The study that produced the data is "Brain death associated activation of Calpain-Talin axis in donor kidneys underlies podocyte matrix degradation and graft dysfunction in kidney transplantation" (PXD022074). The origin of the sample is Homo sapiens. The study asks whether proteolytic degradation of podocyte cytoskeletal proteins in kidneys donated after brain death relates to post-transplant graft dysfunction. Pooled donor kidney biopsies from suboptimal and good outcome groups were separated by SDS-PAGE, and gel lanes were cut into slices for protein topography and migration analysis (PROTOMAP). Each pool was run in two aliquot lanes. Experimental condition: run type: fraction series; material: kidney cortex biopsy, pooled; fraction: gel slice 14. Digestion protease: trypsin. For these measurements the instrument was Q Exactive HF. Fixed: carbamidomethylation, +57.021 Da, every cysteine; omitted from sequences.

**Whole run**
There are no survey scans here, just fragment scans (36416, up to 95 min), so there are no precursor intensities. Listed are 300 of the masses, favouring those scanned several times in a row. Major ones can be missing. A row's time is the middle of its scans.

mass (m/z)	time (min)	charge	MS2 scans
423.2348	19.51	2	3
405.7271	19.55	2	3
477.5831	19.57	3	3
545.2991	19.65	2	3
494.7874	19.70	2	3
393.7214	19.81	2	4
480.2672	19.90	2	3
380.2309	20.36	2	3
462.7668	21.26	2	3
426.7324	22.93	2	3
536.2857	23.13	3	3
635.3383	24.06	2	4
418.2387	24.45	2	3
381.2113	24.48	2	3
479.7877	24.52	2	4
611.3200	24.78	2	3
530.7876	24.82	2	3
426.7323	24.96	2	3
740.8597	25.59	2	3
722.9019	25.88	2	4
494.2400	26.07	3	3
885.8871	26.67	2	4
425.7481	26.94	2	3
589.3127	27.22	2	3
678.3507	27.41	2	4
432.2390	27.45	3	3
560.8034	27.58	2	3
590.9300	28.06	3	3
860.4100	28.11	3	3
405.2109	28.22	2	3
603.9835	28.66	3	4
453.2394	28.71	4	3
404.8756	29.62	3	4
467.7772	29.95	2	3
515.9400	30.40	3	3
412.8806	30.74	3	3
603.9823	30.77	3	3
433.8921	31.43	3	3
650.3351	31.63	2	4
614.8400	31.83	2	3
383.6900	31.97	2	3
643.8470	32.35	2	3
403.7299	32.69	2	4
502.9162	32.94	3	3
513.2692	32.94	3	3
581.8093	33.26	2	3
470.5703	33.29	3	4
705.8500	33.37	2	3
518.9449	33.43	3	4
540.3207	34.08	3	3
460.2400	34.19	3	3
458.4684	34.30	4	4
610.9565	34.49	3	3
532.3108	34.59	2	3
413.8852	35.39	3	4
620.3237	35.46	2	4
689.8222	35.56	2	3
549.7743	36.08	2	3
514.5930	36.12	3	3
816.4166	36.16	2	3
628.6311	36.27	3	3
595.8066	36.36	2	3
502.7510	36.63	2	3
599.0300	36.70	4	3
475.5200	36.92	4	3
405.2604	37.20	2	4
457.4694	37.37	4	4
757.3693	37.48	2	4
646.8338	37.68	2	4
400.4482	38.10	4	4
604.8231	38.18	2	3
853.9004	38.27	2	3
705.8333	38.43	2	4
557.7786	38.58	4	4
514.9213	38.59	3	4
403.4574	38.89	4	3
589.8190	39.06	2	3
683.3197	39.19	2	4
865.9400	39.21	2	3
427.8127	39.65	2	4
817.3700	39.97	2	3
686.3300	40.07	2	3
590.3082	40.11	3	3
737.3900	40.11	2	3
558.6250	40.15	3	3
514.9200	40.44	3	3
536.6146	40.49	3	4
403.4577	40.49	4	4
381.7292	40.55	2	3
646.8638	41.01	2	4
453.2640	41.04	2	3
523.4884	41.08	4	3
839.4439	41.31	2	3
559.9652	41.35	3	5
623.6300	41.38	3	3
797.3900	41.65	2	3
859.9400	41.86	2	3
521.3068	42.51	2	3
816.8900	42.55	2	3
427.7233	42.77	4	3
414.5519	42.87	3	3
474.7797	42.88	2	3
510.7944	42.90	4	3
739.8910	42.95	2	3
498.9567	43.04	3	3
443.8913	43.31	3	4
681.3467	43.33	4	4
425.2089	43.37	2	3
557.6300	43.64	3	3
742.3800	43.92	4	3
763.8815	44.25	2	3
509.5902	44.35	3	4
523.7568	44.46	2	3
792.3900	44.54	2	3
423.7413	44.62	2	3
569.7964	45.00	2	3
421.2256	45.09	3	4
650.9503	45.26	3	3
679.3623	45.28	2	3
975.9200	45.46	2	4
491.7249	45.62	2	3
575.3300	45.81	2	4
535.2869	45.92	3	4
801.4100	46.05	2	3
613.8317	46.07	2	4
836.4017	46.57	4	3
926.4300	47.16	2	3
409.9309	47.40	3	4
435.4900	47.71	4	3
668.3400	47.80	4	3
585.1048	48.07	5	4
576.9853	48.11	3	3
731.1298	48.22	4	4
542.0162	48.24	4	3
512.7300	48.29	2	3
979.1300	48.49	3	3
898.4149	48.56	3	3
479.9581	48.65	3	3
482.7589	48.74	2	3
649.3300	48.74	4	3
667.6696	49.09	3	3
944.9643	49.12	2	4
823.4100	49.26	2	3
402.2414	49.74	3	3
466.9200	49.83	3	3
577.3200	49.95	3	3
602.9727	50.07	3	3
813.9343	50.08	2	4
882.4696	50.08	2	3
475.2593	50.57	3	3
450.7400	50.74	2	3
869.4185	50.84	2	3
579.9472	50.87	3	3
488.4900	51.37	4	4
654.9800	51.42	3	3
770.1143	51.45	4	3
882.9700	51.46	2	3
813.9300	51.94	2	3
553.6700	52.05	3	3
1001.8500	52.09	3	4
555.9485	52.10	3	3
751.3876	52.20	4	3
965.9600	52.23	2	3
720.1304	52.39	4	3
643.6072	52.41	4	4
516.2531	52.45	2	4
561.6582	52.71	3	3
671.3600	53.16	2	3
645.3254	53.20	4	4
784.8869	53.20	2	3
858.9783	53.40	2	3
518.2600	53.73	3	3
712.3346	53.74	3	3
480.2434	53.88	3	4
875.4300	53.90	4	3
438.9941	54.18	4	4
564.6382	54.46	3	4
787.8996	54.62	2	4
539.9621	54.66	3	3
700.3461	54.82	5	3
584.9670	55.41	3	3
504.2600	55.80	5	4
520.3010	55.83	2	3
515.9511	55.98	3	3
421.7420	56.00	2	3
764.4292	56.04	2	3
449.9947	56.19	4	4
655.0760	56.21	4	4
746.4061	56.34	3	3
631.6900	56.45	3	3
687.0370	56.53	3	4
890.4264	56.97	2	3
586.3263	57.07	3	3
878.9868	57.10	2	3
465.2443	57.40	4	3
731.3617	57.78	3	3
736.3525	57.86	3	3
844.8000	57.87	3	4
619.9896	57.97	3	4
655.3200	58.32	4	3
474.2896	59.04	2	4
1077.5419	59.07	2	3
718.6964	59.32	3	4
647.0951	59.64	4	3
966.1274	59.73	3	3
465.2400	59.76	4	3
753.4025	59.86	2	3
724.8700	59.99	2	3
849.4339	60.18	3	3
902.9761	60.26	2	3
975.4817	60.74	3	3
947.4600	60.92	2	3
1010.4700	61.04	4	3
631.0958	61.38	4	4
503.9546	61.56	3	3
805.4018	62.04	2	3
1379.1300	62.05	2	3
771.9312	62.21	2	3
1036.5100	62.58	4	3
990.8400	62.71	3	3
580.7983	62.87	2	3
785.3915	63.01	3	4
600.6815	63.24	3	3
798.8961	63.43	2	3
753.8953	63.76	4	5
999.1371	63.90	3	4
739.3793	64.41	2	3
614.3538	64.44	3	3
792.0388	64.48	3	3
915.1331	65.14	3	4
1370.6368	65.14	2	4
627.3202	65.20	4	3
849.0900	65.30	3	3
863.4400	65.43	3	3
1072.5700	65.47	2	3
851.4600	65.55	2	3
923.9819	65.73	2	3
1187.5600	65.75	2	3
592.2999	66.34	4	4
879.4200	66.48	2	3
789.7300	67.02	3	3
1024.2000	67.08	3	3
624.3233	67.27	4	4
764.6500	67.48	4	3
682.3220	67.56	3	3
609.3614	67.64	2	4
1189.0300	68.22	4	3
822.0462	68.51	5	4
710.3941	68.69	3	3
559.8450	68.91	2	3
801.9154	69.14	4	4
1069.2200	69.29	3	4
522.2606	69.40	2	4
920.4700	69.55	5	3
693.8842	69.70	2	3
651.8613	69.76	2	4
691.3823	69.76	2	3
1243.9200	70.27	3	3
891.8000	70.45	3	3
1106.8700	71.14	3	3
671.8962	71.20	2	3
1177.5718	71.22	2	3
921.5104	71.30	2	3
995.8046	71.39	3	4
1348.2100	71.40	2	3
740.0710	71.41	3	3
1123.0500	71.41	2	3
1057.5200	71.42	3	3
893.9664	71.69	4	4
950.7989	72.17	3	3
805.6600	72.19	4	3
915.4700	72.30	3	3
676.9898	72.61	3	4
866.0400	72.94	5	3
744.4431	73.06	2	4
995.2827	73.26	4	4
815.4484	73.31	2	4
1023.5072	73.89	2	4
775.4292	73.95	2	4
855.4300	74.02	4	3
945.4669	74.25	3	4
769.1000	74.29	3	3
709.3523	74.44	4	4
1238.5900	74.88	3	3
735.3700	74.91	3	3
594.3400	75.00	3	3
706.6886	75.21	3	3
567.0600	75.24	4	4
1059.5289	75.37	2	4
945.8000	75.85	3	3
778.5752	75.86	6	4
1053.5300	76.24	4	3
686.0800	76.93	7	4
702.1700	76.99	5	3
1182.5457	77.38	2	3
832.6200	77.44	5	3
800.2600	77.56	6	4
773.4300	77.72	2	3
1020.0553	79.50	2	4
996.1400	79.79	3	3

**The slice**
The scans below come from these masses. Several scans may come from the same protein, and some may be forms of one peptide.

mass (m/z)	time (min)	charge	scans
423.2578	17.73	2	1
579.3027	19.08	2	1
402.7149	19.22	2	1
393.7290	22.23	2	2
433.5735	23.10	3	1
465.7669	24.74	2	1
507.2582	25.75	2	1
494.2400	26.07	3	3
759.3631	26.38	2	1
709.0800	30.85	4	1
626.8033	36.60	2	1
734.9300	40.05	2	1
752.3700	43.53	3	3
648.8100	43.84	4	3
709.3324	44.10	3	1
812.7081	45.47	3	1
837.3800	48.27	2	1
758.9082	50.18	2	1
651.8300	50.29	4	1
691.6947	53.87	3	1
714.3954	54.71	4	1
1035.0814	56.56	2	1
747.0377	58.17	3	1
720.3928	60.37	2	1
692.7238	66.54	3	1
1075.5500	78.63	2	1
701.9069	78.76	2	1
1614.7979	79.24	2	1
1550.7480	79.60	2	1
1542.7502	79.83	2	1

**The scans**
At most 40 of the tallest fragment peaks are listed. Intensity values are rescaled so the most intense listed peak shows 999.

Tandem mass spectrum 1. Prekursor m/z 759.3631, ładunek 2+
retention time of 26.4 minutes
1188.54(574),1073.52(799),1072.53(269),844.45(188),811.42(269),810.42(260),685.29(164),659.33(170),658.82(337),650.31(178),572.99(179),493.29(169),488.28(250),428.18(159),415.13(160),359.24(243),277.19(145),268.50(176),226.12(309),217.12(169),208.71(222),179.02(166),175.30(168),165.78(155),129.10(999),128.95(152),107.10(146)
Interpretation: SNKDGGN(+0.98)QEVEIAR 0.85; or something unlisted 0.15
Ions assigned: 359.24 = y3; 488.28 = y4; 844.45 = y7; 1073.52 = y10; 1188.54 = y11; 658.82 = y12^2; 650.31 = y12-NH3^2; 428.18 = b4-NH3

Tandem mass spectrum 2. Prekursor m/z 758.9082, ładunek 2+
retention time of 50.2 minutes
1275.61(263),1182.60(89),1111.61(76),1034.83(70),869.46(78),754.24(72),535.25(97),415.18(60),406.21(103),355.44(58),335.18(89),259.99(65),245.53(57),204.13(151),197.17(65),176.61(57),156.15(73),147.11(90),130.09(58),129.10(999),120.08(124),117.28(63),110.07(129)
Interpretation: KIGEAEAAVIEAMGK 0.99
Ions assigned: 147.11 = y1; 204.13 = y2; 335.18 = y3; 406.21 = y4; 535.25 = y5; 1275.61 = y13; 869.46 = b9; 1111.61 = b11; 129.10 = y1-H2O; 130.09 = y1-NH3

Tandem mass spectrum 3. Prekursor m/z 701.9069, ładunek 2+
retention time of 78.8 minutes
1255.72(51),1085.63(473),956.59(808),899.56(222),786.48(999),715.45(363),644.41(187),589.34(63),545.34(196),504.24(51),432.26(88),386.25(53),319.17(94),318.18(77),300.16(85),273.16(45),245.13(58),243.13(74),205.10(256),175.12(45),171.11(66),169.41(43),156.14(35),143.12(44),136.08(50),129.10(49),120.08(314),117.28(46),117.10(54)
Interpretation: FGLEGIAAVLLGSR 0.99
Ions assigned: 175.12 = y1; 319.17 = y3; 432.26 = y4; 545.34 = y5; 644.41 = y6; 715.45 = y7; 786.48 = y8; 899.56 = y9; 956.59 = y10; 1085.63 = y11; 1255.72 = y13; 205.10 = b2; 318.18 = b3; 504.24 = b5; 245.13 = y2-NH3; 143.12 = GL-CO internal; 171.11 = GL internal; 243.13 = LE internal; 300.16 = GLE internal; 120.08 = immonium F

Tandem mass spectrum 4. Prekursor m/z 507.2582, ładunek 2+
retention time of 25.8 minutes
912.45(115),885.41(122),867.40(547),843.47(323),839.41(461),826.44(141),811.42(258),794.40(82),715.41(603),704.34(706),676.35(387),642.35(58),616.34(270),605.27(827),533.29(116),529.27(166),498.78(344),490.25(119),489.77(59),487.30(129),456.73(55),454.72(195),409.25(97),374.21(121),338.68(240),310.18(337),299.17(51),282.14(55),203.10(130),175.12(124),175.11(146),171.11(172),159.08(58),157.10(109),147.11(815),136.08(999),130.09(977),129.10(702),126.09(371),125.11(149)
Interpretation: TTMRDVYK 0.99
Ions assigned: 147.11 = y1; 310.18 = y2; 409.25 = y3; 811.42 = y6; 912.45 = y7; 456.73 = y7^2; 203.10 = b2; 490.25 = b4; 605.27 = b5; 704.34 = b6; 867.40 = b7; 129.10 = y1-H2O; 130.09 = y1-NH3; 794.40 = y6-NH3; 175.11 = a2; 676.35 = a6; 839.41 = a7; 136.08 = immonium Y

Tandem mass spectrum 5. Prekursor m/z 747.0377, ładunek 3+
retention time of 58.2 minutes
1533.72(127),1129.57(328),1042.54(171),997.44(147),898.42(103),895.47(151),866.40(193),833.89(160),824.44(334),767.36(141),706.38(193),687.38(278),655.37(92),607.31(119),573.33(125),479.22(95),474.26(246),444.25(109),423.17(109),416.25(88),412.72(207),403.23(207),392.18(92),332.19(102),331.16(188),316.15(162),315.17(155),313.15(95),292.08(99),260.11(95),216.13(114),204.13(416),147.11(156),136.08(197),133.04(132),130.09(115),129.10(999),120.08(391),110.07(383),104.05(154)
Interpretation: KSDIYVCMISFAHNVAAQGK 0.99
Ions assigned: 147.11 = y1; 204.13 = y2; 332.19 = y3; 403.23 = y4; 474.26 = y5; 573.33 = y6; 687.38 = y7; 824.44 = y8; 412.72 = y8^2; 895.47 = y9; 1042.54 = y10; 1129.57 = y11; 1533.72 = y14; 767.36 = y14^2; 898.42 = y16^2; 216.13 = b2; 331.16 = b3; 444.25 = b4; 607.31 = b5; 706.38 = b6; 866.40 = b7; 997.44 = b8; 833.89 = b14^2; 129.10 = y1-H2O; 130.09 = y1-NH3; 315.17 = y3-NH3; 313.15 = b3-H2O; 416.25 = a4; 260.11 = VC internal; 292.08 = CM internal; 316.15 = SDI internal; 392.18 = DIY internal; 423.17 = YVC internal; 479.22 = SDIY internal; 104.05 = immonium M; 110.07 = immonium H; 120.08 = immonium F; 133.04 = immonium C(cam); 136.08 = immonium Y

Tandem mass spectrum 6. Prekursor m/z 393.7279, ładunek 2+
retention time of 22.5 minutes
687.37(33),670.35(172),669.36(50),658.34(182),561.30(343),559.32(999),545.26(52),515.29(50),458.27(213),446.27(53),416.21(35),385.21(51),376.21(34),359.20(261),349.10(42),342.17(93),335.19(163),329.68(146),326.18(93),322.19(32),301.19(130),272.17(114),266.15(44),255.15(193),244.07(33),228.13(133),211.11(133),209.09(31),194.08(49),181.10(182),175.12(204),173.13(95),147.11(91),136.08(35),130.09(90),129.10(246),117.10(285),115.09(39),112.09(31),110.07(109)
Interpretation: VQTVSPR 0.99
Ions assigned: 175.12 = y1; 272.17 = y2; 359.20 = y3; 458.27 = y4; 559.32 = y5; 687.37 = y6; 228.13 = b2; 255.15 = y2-NH3; 342.17 = y3-NH3; 670.35 = y6-NH3; 335.19 = y6-H2O^2; 211.11 = b2-NH3; 301.19 = a3; 385.21 = TVSP internal; 416.21 = QTVS internal; 112.09 = immonium R-NH3

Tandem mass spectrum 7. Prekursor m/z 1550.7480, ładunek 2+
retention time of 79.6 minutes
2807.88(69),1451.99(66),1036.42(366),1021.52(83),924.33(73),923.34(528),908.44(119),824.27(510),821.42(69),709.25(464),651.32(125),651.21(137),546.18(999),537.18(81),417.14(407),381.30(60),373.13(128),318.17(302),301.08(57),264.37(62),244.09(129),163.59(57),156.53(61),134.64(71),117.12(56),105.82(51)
Interpretation: (+42.01)-MNEEYDVIVLGTGLTECILSGIM(+15.99)SVNGK 0.90
Ions assigned: 318.17 = y3; 651.32 = y6; 821.42 = y8; 908.44 = y9; 1021.52 = y10; 417.14 = b3; 546.18 = b4; 709.25 = b5; 824.27 = b6; 923.34 = b7; 1036.42 = b8; 244.09 = NE internal; 373.13 = NEE internal; 537.18 = EEYD internal

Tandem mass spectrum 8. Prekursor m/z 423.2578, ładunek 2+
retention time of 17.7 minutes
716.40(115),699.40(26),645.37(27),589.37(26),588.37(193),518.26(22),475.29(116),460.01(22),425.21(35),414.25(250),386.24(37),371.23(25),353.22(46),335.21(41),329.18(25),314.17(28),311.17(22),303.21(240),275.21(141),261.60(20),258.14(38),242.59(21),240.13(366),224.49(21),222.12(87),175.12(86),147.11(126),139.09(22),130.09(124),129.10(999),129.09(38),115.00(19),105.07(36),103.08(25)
Interpretation: EKLAEKK 0.65; or something unlisted 0.35
Ions assigned: 147.11 = y1; 275.21 = y2; 475.29 = y4; 588.37 = y5; 258.14 = b2; 371.23 = b3; 699.40 = b6; 129.10 = y1-H2O; 130.09 = y1-NH3; 386.24 = y3-H2O; 240.13 = b2-H2O; 353.22 = b3-H2O; 414.25 = precursor-H2O^2; 311.17 = AEK-H2O internal; 314.17 = LAE internal; 329.18 = AEK internal

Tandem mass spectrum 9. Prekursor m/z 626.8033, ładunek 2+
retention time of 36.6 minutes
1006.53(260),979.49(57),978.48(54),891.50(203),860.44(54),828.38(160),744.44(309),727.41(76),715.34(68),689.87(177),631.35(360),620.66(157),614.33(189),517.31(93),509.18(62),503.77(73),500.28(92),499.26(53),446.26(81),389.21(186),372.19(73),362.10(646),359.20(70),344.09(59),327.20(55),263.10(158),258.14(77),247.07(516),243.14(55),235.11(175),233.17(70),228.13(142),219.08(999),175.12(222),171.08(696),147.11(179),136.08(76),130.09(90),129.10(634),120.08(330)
Interpretation: DMDFLNKNQK 0.99
Ions assigned: 147.11 = y1; 389.21 = y3; 517.31 = y4; 631.35 = y5; 744.44 = y6; 891.50 = y7; 446.26 = y7^2; 1006.53 = y8; 503.77 = y8^2; 247.07 = b2; 362.10 = b3; 509.18 = b4; 129.10 = y1-H2O; 130.09 = y1-NH3; 258.14 = y2-NH3; 372.19 = y3-NH3; 500.28 = y4-NH3; 614.33 = y5-NH3; 727.41 = y6-NH3; 344.09 = b3-H2O; 219.08 = a2; 228.13 = LN internal; 235.11 = DF-CO internal; 243.14 = NK internal; 263.10 = DF internal; 120.08 = immonium F

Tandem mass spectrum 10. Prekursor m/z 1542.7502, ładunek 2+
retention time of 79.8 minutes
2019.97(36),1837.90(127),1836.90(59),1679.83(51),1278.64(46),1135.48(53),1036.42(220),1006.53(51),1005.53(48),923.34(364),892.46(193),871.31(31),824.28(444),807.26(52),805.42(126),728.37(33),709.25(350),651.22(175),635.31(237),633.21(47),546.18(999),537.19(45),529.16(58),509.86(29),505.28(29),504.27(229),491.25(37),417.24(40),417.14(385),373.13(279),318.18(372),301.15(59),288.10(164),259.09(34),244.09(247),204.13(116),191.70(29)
Compared with scan 7, this peptide measures about 16.00 Da lighter. The peaks in common include scan 7's b3, b4, b5, b6, b7, b8 and y3. Shifted by that mass: scan 7's y6 to 635.31, y8 to 805.42, y9 to 892.46, y10 to 1005.53.
Interpretation: (+42.01)-MNEEYDVIVLGTGLTECILSGIMSVNGK 0.99
Ions assigned: 204.13 = y2; 318.18 = y3; 417.24 = y4; 504.27 = y5; 635.31 = y6; 805.42 = y8; 892.46 = y9; 1005.53 = y10; 1278.64 = y12; 1836.90 = y18; 288.10 = b2; 417.14 = b3; 546.18 = b4; 709.25 = b5; 824.28 = b6; 923.34 = b7; 1036.42 = b8; 1135.48 = b9; 301.15 = y3-NH3; 529.16 = b4-NH3; 807.26 = b6-NH3; 244.09 = NE internal; 259.09 = EE internal; 373.13 = NEE internal; 491.25 = YDVI internal; 1006.53 = y10+i; 1837.90 = y18+i

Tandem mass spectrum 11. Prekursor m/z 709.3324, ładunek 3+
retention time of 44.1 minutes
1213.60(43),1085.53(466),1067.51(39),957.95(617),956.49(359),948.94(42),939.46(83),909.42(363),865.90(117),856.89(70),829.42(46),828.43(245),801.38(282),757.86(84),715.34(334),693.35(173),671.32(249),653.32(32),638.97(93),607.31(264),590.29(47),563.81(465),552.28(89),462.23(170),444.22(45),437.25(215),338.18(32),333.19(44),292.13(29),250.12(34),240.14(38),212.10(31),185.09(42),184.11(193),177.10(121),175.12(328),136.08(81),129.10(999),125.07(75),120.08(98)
Interpretation: NPPSESEGSDGRFLISYDR 0.99
Ions assigned: 175.12 = y1; 653.32 = y5; 563.81 = y9^2; 693.35 = y12^2; 757.86 = y13^2; 801.38 = y14^2; 865.90 = y15^2; 909.42 = y16^2; 957.95 = y17^2; 638.97 = y17^3; 671.32 = y18^3; 212.10 = b2; 948.94 = y17-H2O^2; 292.13 = b3-NH3; 184.11 = a2; 185.09 = PS internal; 120.08 = immonium F; 136.08 = immonium Y

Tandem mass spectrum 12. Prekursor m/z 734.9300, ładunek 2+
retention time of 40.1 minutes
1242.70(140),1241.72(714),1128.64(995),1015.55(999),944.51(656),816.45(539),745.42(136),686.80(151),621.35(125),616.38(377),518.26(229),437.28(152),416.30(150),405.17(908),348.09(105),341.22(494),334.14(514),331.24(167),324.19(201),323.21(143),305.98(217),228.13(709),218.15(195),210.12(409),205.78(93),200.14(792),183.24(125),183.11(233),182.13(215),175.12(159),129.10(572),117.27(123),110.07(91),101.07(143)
Interpretation: QVLLAQAEAEKIR 0.99
Ions assigned: 175.12 = y1; 416.30 = y3; 616.38 = y5; 745.42 = y6; 816.45 = y7; 944.51 = y8; 1015.55 = y9; 1128.64 = y10; 1241.72 = y11; 621.35 = y11^2; 228.13 = b2; 341.22 = b3; 210.12 = b2-H2O; 323.21 = b3-H2O; 324.19 = b3-NH3; 437.28 = b4-NH3; 101.07 = a1; 200.14 = a2

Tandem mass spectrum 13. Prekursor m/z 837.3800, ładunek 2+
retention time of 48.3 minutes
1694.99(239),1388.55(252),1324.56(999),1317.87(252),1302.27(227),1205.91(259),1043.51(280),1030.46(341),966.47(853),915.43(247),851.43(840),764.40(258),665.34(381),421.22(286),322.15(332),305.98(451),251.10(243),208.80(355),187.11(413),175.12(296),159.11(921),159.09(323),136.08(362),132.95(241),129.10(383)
Interpretation: VSVDNEDSYMLVM(+15.99)R 0.99
Ions assigned: 175.12 = y1; 322.15 = y2; 421.22 = y3; 665.34 = y5; 915.43 = y7; 1030.46 = y8; 187.11 = b2; 966.47 = y8-CH4SO; 159.11 = a2; 136.08 = immonium Y

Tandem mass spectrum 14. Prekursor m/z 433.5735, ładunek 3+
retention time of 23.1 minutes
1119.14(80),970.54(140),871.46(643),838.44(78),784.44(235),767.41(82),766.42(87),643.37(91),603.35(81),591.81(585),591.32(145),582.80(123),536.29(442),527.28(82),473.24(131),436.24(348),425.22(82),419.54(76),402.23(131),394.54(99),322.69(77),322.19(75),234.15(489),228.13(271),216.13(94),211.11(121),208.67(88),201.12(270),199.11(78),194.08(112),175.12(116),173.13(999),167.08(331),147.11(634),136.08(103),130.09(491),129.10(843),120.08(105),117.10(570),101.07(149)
Compared with scan 6, the neutral mass is about 512.26 Da heavier. Recurring here: scan 6's b2. Moved by the same mass: scan 6's y2 to 784.44 (y7 here), y3 to 871.46 (y8 here), y4 to 970.54 (y9 here).
Interpretation: VQTVSPREPASK 0.99
Ions assigned: 147.11 = y1; 234.15 = y2; 402.23 = y4; 784.44 = y7; 871.46 = y8; 436.24 = y8^2; 970.54 = y9; 536.29 = y10^2; 228.13 = b2; 129.10 = y1-H2O; 130.09 = y1-NH3; 216.13 = y2-H2O; 766.42 = y7-H2O; 767.41 = y7-NH3; 591.32 = y11-H2O^2; 591.81 = y11-NH3^2; 211.11 = b2-NH3; 173.13 = TV-CO internal; 201.12 = TV internal; 101.07 = immonium Q

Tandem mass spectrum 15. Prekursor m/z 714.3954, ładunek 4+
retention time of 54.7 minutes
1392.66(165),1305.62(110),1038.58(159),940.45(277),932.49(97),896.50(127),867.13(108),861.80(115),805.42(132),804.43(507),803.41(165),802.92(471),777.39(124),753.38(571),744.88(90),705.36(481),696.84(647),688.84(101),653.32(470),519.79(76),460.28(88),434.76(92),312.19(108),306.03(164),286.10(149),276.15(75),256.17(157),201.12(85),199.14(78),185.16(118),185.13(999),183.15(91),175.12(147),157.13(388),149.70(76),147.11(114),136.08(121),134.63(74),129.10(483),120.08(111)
Interpretation: IAAPLTKVDEIVVLSGDNSKVTSEVNR 0.90
Ions assigned: 175.12 = y1; 705.36 = y6; 804.43 = y7; 1305.62 = y12; 653.32 = y12^2; 1392.66 = y13; 696.84 = y13^2; 753.38 = y14^2; 802.92 = y15^2; 867.13 = y24^3; 185.13 = b2; 256.17 = b3; 1038.58 = b10; 519.79 = b10^2; 744.88 = y14-NH3^2; 157.13 = a2; 199.14 = VV internal; 201.12 = LS internal; 312.19 = PLT internal

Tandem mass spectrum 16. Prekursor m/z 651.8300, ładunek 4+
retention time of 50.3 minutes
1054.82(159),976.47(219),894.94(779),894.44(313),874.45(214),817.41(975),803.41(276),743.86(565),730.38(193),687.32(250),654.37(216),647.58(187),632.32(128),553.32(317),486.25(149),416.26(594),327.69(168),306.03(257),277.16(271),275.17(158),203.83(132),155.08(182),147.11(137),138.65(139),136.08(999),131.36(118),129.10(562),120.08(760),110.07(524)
Interpretation: TMVDRAEAERDVLFPGYTHLQR 0.90
Ions assigned: 416.26 = y3; 553.32 = y4; 277.16 = y4^2; 654.37 = y5; 327.69 = y5^2; 874.45 = y7; 486.25 = y8^2; 687.32 = b12^2; 743.86 = b13^2; 817.41 = b14^2; 894.44 = b16^2; 647.58 = precursor-NH3^4; 155.08 = PG internal; 110.07 = immonium H; 120.08 = immonium F; 136.08 = immonium Y

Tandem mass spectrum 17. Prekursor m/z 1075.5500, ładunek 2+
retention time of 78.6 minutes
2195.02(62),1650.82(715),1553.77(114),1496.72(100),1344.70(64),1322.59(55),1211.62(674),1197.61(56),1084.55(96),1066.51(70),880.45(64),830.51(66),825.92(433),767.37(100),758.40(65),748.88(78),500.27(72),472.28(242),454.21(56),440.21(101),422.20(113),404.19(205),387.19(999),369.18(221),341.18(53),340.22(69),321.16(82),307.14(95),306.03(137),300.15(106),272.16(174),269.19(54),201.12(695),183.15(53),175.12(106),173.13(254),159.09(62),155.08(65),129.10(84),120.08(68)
Interpretation: SLADIPGPSTPSFLAELFCK 0.99
Ions assigned: 307.14 = y2; 454.21 = y3; 767.37 = y6; 880.45 = y7; 1211.62 = y10; 1496.72 = y13; 748.88 = y13^2; 1553.77 = y14; 1650.82 = y15; 825.92 = y15^2; 201.12 = b2; 272.16 = b3; 387.19 = b4; 500.27 = b5; 129.10 = y1-H2O; 369.18 = b4-H2O; 173.13 = a2; 472.28 = a5; 155.08 = PG internal; 300.15 = LAD internal; 440.21 = PGPST internal; 120.08 = immonium F

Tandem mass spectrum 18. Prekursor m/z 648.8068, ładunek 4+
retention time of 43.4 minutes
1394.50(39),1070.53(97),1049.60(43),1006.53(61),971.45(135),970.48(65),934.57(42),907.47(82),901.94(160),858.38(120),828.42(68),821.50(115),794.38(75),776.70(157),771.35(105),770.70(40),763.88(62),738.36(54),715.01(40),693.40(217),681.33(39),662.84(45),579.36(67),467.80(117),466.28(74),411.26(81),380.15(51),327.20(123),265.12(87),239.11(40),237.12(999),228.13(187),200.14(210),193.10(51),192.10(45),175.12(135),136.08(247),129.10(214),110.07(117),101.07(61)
Interpretation: TYDATTHFETTCDDIKNIYKR 0.99
Ions assigned: 175.12 = y1; 466.28 = y3; 579.36 = y4; 693.40 = y5; 821.50 = y6; 411.26 = y6^2; 467.80 = y7^2; 1049.60 = y8; 662.84 = y10^2; 763.88 = y12^2; 828.42 = y13^2; 901.94 = y14^2; 970.48 = y15^2; 738.36 = y18^3; 776.70 = y19^3; 265.12 = b2; 380.15 = b3; 237.12 = a2; 200.14 = NI-CO internal; 228.13 = NI internal; 239.11 = TH internal; 110.07 = immonium H; 136.08 = immonium Y

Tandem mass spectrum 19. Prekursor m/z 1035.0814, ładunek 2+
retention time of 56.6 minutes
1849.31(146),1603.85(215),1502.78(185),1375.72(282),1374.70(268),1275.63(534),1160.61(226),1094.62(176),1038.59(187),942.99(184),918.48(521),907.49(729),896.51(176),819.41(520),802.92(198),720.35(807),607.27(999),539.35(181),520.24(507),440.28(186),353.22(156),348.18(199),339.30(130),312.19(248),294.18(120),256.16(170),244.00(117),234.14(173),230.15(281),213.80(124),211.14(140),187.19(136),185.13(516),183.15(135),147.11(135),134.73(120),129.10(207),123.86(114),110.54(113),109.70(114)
Against scan 15, the neutral mass is about 785.40 Da lighter. The peaks in common include scan 15's b2, b3 and b10.
Interpretation: IAAPLTKVDEIVVLSGDNSK 0.99
Ions assigned: 147.11 = y1; 234.14 = y2; 348.18 = y3; 520.24 = y5; 607.27 = y6; 720.35 = y7; 819.41 = y8; 918.48 = y9; 1160.61 = y11; 1275.63 = y12; 1374.70 = y13; 1502.78 = y14; 1603.85 = y15; 907.49 = y17^2; 942.99 = y18^2; 185.13 = b2; 256.16 = b3; 353.22 = b4; 1038.59 = b10; 129.10 = y1-H2O; 183.15 = PL-CO internal; 211.14 = PL internal; 230.15 = TK internal; 312.19 = PLT internal; 440.28 = PLTK internal; 539.35 = PLTKV internal; 1375.72 = y13+i

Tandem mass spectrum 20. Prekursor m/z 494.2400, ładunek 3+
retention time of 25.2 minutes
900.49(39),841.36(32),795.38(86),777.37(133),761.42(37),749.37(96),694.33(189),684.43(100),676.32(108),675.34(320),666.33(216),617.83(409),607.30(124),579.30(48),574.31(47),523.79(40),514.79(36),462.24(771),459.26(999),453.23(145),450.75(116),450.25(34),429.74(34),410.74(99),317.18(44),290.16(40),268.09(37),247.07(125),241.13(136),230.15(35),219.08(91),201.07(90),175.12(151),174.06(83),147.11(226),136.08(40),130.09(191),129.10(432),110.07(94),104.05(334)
Interpretation: none found

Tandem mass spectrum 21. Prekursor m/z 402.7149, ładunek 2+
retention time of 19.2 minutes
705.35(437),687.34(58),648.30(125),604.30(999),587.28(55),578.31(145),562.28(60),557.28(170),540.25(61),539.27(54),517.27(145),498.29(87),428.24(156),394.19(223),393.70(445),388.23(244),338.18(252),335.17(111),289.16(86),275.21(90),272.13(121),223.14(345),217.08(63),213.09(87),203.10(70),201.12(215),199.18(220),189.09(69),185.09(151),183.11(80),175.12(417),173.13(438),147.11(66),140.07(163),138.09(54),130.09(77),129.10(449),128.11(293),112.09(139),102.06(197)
Interpretation: VTSEVNR 0.99
Ions assigned: 175.12 = y1; 289.16 = y2; 388.23 = y3; 517.27 = y4; 604.30 = y5; 705.35 = y6; 201.12 = b2; 272.13 = y2-NH3; 587.28 = y5-NH3; 687.34 = y6-H2O; 183.11 = b2-H2O; 173.13 = a2; 189.09 = TS internal; 217.08 = SE internal; 102.06 = immonium E; 112.09 = immonium R-NH3

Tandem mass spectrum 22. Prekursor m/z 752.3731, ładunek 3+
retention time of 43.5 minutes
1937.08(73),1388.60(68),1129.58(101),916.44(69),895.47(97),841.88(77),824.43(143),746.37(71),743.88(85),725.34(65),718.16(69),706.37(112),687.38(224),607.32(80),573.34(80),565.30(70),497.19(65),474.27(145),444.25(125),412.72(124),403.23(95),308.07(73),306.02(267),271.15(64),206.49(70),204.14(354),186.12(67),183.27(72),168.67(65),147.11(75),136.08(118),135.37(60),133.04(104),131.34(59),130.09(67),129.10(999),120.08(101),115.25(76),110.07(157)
Compared with scan 5, this peptide measures about 16.01 Da heavier. The peaks in common include scan 5's y4, y5, y6, y7, y8, y8^2, y9 and y11. Moved by the same mass, divided by the ion's charge: scan 5's b14^2 to 841.88.
Interpretation: KSDIYVCM(+15.99)ISFAHNVAAQGK 0.95; or KSDIYVCMISYAHNVAAQGK 0.05
Ions assigned, assuming the first: 147.11 = y1; 204.14 = y2; 403.23 = y4; 474.27 = y5; 573.34 = y6; 687.38 = y7; 824.43 = y8; 412.72 = y8^2; 895.47 = y9; 1129.58 = y11; 565.30 = y11^2; 444.25 = b4; 607.32 = b5; 706.37 = b6; 841.88 = b14^2; 129.10 = y1-H2O; 130.09 = y1-NH3; 186.12 = y2-H2O; 746.37 = precursor-H2O^3; 308.07 = CM(+15.99) internal; 110.07 = immonium H; 120.08 = immonium F; 133.04 = immonium C(cam); 136.08 = immonium Y

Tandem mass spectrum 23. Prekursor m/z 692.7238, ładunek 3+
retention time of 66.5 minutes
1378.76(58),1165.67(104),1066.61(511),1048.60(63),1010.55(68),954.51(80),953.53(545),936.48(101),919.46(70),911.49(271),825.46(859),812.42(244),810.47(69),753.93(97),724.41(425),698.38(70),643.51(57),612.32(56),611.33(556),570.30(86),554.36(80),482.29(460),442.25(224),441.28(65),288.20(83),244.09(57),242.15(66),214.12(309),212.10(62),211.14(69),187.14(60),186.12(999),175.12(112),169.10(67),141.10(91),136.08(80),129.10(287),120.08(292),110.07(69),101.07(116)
Interpretation: NVQDIKNVVLQTLEGHLR 0.99
Ions assigned: 175.12 = y1; 288.20 = y2; 482.29 = y4; 611.33 = y5; 724.41 = y6; 825.46 = y7; 953.53 = y8; 1066.61 = y9; 1165.67 = y10; 1378.76 = y12; 753.93 = y13^2; 810.47 = y14^2; 214.12 = b2; 570.30 = b5; 698.38 = b6; 812.42 = b7; 911.49 = b8; 1010.55 = b9; 936.48 = y8-NH3; 1048.60 = y9-H2O; 186.12 = a2; 242.15 = LQ internal; 244.09 = QD internal; 441.28 = KNVV internal; 101.07 = immonium Q; 110.07 = immonium H

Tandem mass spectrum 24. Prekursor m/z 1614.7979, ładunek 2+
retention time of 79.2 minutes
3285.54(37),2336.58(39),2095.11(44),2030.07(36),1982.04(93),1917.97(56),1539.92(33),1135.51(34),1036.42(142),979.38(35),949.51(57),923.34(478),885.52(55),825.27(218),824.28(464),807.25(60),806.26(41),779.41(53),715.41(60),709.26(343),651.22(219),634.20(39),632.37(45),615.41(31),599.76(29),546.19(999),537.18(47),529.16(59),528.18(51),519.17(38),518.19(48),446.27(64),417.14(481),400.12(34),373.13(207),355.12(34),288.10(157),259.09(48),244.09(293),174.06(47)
Against scan 7, this peptide measures about 128.10 Da heavier. Recurring here: that scan's b3, b4, b5, b6, b7 and b8. Shifted by that mass: that scan's y3 to 446.27 (y4 here), y6 to 779.41 (y7 here), y8 to 949.51 (y9 here).
Interpretation: (+42.01)-MNEEYDVIVLGTGLTECILSGIM(+15.99)SVNGKK 0.90
Ions assigned: 446.27 = y4; 632.37 = y6; 779.41 = y7; 949.51 = y9; 174.06 = b1; 288.10 = b2; 417.14 = b3; 546.19 = b4; 709.26 = b5; 824.28 = b6; 923.34 = b7; 1036.42 = b8; 1135.51 = b9; 715.41 = y7-CH4SO; 885.52 = y9-CH4SO; 400.12 = b3-NH3; 528.18 = b4-H2O; 529.16 = b4-NH3; 806.26 = b6-H2O; 807.25 = b6-NH3; 244.09 = NE internal; 259.09 = EE internal; 373.13 = NEE internal; 537.18 = EEYD internal

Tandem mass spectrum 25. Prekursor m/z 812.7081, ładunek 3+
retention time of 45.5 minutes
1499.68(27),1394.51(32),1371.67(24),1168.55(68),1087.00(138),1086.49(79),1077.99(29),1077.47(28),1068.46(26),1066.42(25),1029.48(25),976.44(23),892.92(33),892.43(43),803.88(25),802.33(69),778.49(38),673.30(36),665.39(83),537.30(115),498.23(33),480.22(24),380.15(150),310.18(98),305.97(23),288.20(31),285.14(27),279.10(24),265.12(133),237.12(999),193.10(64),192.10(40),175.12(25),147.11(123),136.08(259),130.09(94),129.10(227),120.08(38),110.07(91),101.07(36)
Compared with scan 18, the neutral mass is about 156.10 Da lighter. Shared peaks include scan 18's b2 and b3. Shifted by that mass, divided by the ion's charge: that scan's y3 to 310.18 (y2 here), y5 to 537.30 (y4 here), y6 to 665.39 (y5 here), y15^2 to 892.43 (y14^2 here).
Interpretation: TYDATTHFETTCDDIKNIYK 0.99
Ions assigned: 147.11 = y1; 310.18 = y2; 537.30 = y4; 665.39 = y5; 778.49 = y6; 1168.55 = y9; 1499.68 = y12; 892.43 = y14^2; 1086.49 = y18^2; 265.12 = b2; 380.15 = b3; 129.10 = y1-H2O; 130.09 = y1-NH3; 1077.99 = y18-NH3^2; 237.12 = a2; 279.10 = YD internal; 285.14 = HF internal; 110.07 = immonium H; 120.08 = immonium F; 136.08 = immonium Y; 1087.00 = y18^2+i

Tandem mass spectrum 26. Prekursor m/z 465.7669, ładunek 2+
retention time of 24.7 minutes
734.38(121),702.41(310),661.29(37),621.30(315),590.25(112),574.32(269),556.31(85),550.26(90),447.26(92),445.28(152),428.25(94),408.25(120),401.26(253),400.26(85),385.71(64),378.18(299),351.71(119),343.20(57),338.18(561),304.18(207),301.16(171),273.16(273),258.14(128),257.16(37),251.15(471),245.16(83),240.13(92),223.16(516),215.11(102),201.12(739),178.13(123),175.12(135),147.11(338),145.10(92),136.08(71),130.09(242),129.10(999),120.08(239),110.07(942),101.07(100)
Interpretation: DIKEGLQK 0.90
Ions assigned: 147.11 = y1; 445.28 = y4; 574.32 = y5; 702.41 = y6; 351.71 = y6^2; 408.25 = y7^2; 129.10 = y1-H2O; 130.09 = y1-NH3; 257.16 = y2-H2O; 258.14 = y2-NH3; 428.25 = y4-NH3; 556.31 = y5-H2O; 343.20 = y6-NH3^2; 201.12 = a2; 101.07 = immonium Q

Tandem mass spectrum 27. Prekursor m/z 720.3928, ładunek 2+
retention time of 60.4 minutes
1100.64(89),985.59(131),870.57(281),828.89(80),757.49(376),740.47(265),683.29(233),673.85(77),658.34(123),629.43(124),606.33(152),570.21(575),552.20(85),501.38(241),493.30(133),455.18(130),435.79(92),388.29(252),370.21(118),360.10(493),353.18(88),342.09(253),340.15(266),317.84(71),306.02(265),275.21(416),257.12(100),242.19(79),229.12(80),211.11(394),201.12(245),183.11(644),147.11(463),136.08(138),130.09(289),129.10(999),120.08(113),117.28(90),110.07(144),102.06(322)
Interpretation: (-17.03)-QVEDDIQQLLKK 0.99
Ions assigned: 147.11 = y1; 275.21 = y2; 388.29 = y3; 501.38 = y4; 629.43 = y5; 757.49 = y6; 870.57 = y7; 435.79 = y7^2; 985.59 = y8; 493.30 = y8^2; 1100.64 = y9; 211.11 = b2; 340.15 = b3; 455.18 = b4; 570.21 = b5; 683.29 = b6; 129.10 = y1-H2O; 130.09 = y1-NH3; 740.47 = y6-NH3; 606.33 = y10-H2O^2; 552.20 = b5-H2O; 183.11 = a2; 201.12 = VE-CO internal; 229.12 = VE internal; 242.19 = LK internal; 257.12 = QQ internal; 342.09 = EDD-H2O internal; 360.10 = EDD internal; 370.21 = IQQ internal; 102.06 = immonium E

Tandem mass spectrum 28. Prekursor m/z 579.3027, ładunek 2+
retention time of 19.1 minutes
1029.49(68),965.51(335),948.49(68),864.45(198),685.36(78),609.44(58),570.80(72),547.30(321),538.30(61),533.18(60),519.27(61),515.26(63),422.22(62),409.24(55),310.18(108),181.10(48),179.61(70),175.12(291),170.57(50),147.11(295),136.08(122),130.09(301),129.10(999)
Against scan 4, this peptide measures about 144.09 Da heavier. Shared peaks include scan 4's y1, y2 and y3.
Interpretation: KTTM(+15.99)RDVYK 0.99
Ions assigned: 147.11 = y1; 310.18 = y2; 409.24 = y3; 1029.49 = y8; 515.26 = y8^2; 129.10 = y1-H2O; 130.09 = y1-NH3; 864.45 = y7-CH4SO; 965.51 = y8-CH4SO; 685.36 = b6-CH4SO; 547.30 = precursor-CH4SO^2; 570.80 = precursor-NH3^2; 136.08 = immonium Y

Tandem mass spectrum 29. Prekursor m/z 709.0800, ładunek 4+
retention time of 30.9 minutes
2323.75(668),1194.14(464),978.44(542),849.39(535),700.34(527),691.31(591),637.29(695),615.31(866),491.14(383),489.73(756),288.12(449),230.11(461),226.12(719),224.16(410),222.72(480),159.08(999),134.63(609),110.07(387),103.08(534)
Interpretation: TGEPQSDQQMRQEEPLPEHPQDGAK with an M+1 precursor 0.55; or something unlisted 0.45
Ions assigned: 615.31 = y6; 978.44 = y9; 489.73 = y9^2; 159.08 = b2; 288.12 = b3; 110.07 = immonium H

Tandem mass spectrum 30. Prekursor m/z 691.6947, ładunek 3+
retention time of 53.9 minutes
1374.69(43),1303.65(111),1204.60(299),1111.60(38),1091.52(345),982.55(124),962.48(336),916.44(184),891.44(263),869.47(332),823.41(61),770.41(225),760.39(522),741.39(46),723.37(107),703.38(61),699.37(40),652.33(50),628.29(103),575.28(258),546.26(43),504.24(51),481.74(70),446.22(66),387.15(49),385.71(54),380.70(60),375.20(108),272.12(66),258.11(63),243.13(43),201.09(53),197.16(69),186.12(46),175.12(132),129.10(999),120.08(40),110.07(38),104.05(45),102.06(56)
Against scan 2, the neutral mass is about 556.26 Da heavier. Recurring here: scan 2's b9 and b11. Moved by the same mass: scan 2's y1 to 703.38 (y6 here), y2 to 760.39 (y7 here), y3 to 891.44 (y8 here), y4 to 962.48 (y9 here), y5 to 1091.52 (y10 here).
Interpretation: KIGEAEAAVIEAMGKAEAER 0.99
Ions assigned: 175.12 = y1; 375.20 = y3; 504.24 = y4; 575.28 = y5; 703.38 = y6; 760.39 = y7; 380.70 = y7^2; 891.44 = y8; 446.22 = y8^2; 962.48 = y9; 481.74 = y9^2; 1091.52 = y10; 546.26 = y10^2; 1204.60 = y11; 1303.65 = y12; 652.33 = y12^2; 1374.69 = y13; 723.37 = y14^2; 823.41 = y16^2; 916.44 = y18^2; 699.37 = b7; 770.41 = b8; 385.71 = b8^2; 869.47 = b9; 982.55 = b10; 1111.60 = b11; 741.39 = b15-NH3^2; 186.12 = GK internal; 201.09 = EA internal; 243.13 = IE internal; 258.11 = GEA internal; 272.12 = AEA internal; 387.15 = GEAE internal; 102.06 = immonium E; 104.05 = immonium M

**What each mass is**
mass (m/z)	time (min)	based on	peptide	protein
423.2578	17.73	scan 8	EKLAEKK (uncertain)	-
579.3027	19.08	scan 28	KTTM(+15.99)RDVYK	GDI2
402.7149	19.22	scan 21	VTSEVNR	FLOT2
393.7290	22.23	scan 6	VQTVSPR	PLEKHA1
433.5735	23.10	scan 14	VQTVSPREPASK	PLEKHA1
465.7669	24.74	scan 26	DIKEGLQK	-
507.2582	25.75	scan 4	TTMRDVYK	GDI2
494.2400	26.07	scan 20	unknown	-
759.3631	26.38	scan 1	SNKDGGN(+0.98)QEVEIAR	PRKAR2A
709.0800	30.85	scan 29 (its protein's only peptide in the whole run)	TGEPQSDQQMRQEEPLPEHPQDGAK with an M+1 precursor (uncertain)	SLC47A1, if the peptide is right (rests on one peptide)
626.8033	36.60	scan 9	DMDFLNKNQK	PIP4K2C
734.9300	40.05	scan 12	QVLLAQAEAEKIR	FLOT2
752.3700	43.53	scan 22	KSDIYVCM(+15.99)ISFAHNVAAQGK	GDI2
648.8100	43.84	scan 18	TYDATTHFETTCDDIKNIYKR	GDI2
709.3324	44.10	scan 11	NPPSESEGSDGRFLISYDR	PIP4K2C
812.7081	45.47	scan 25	TYDATTHFETTCDDIKNIYK	GDI2
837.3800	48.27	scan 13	VSVDNEDSYMLVM(+15.99)R	PIP4K2C
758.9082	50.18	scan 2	KIGEAEAAVIEAMGK	FLOT2
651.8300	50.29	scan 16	TMVDRAEAERDVLFPGYTHLQR	ASL
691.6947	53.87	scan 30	KIGEAEAAVIEAMGKAEAER	FLOT2
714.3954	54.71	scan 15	IAAPLTKVDEIVVLSGDNSKVTSEVNR	FLOT2
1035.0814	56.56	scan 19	IAAPLTKVDEIVVLSGDNSK	FLOT2
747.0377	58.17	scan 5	KSDIYVCMISFAHNVAAQGK	GDI2
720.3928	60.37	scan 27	(-17.03)-QVEDDIQQLLKK	PSMC2
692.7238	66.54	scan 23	NVQDIKNVVLQTLEGHLR	FLOT2
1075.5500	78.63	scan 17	SLADIPGPSTPSFLAELFCK	CYP27B1
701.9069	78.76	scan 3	FGLEGIAAVLLGSR	CYP27B1
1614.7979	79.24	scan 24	(+42.01)-MNEEYDVIVLGTGLTECILSGIM(+15.99)SVNGKK	GDI2
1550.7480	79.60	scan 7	(+42.01)-MNEEYDVIVLGTGLTECILSGIM(+15.99)SVNGK	GDI2
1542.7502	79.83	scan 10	(+42.01)-MNEEYDVIVLGTGLTECILSGIMSVNGK	GDI2

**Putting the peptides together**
- Scans 2, 12, 15, 19, 21, 23 and 30: 7 peptides of Flotillin-2 (FLOT2, Q14254). These scans cover residues 95-112, 308-340 and 371-397 of its 428 residues.
- Scans 3 and 17: 2 peptides of 25-hydroxyvitamin D-1 alpha hydroxylase, mitochondrial (CYP27B1, O15528). These scans cover residues 36-55 and 193-206 of its 508 residues.
- Scans 4, 5, 7, 10, 18, 22, 24, 25 and 28: 7 peptides of Rab GDP dissociation inhibitor beta (GDI2, P50395). These scans cover residues 1-29, 165-173, 329-348 and 403-423 of its 445 residues.
- Scans 6 and 14: 2 peptides of Pleckstrin homology domain-containing family A member 1 (PLEKHA1, Q9HB21). These scans cover residues 358-369 of its 404 residues.
- Scans 9, 11 and 13: 3 peptides of Phosphatidylinositol 5-phosphate 4-kinase type-2 gamma (PIP4K2C, Q8TBX8). These scans cover residues 129-147, 191-204 and 242-251 of its 421 residues.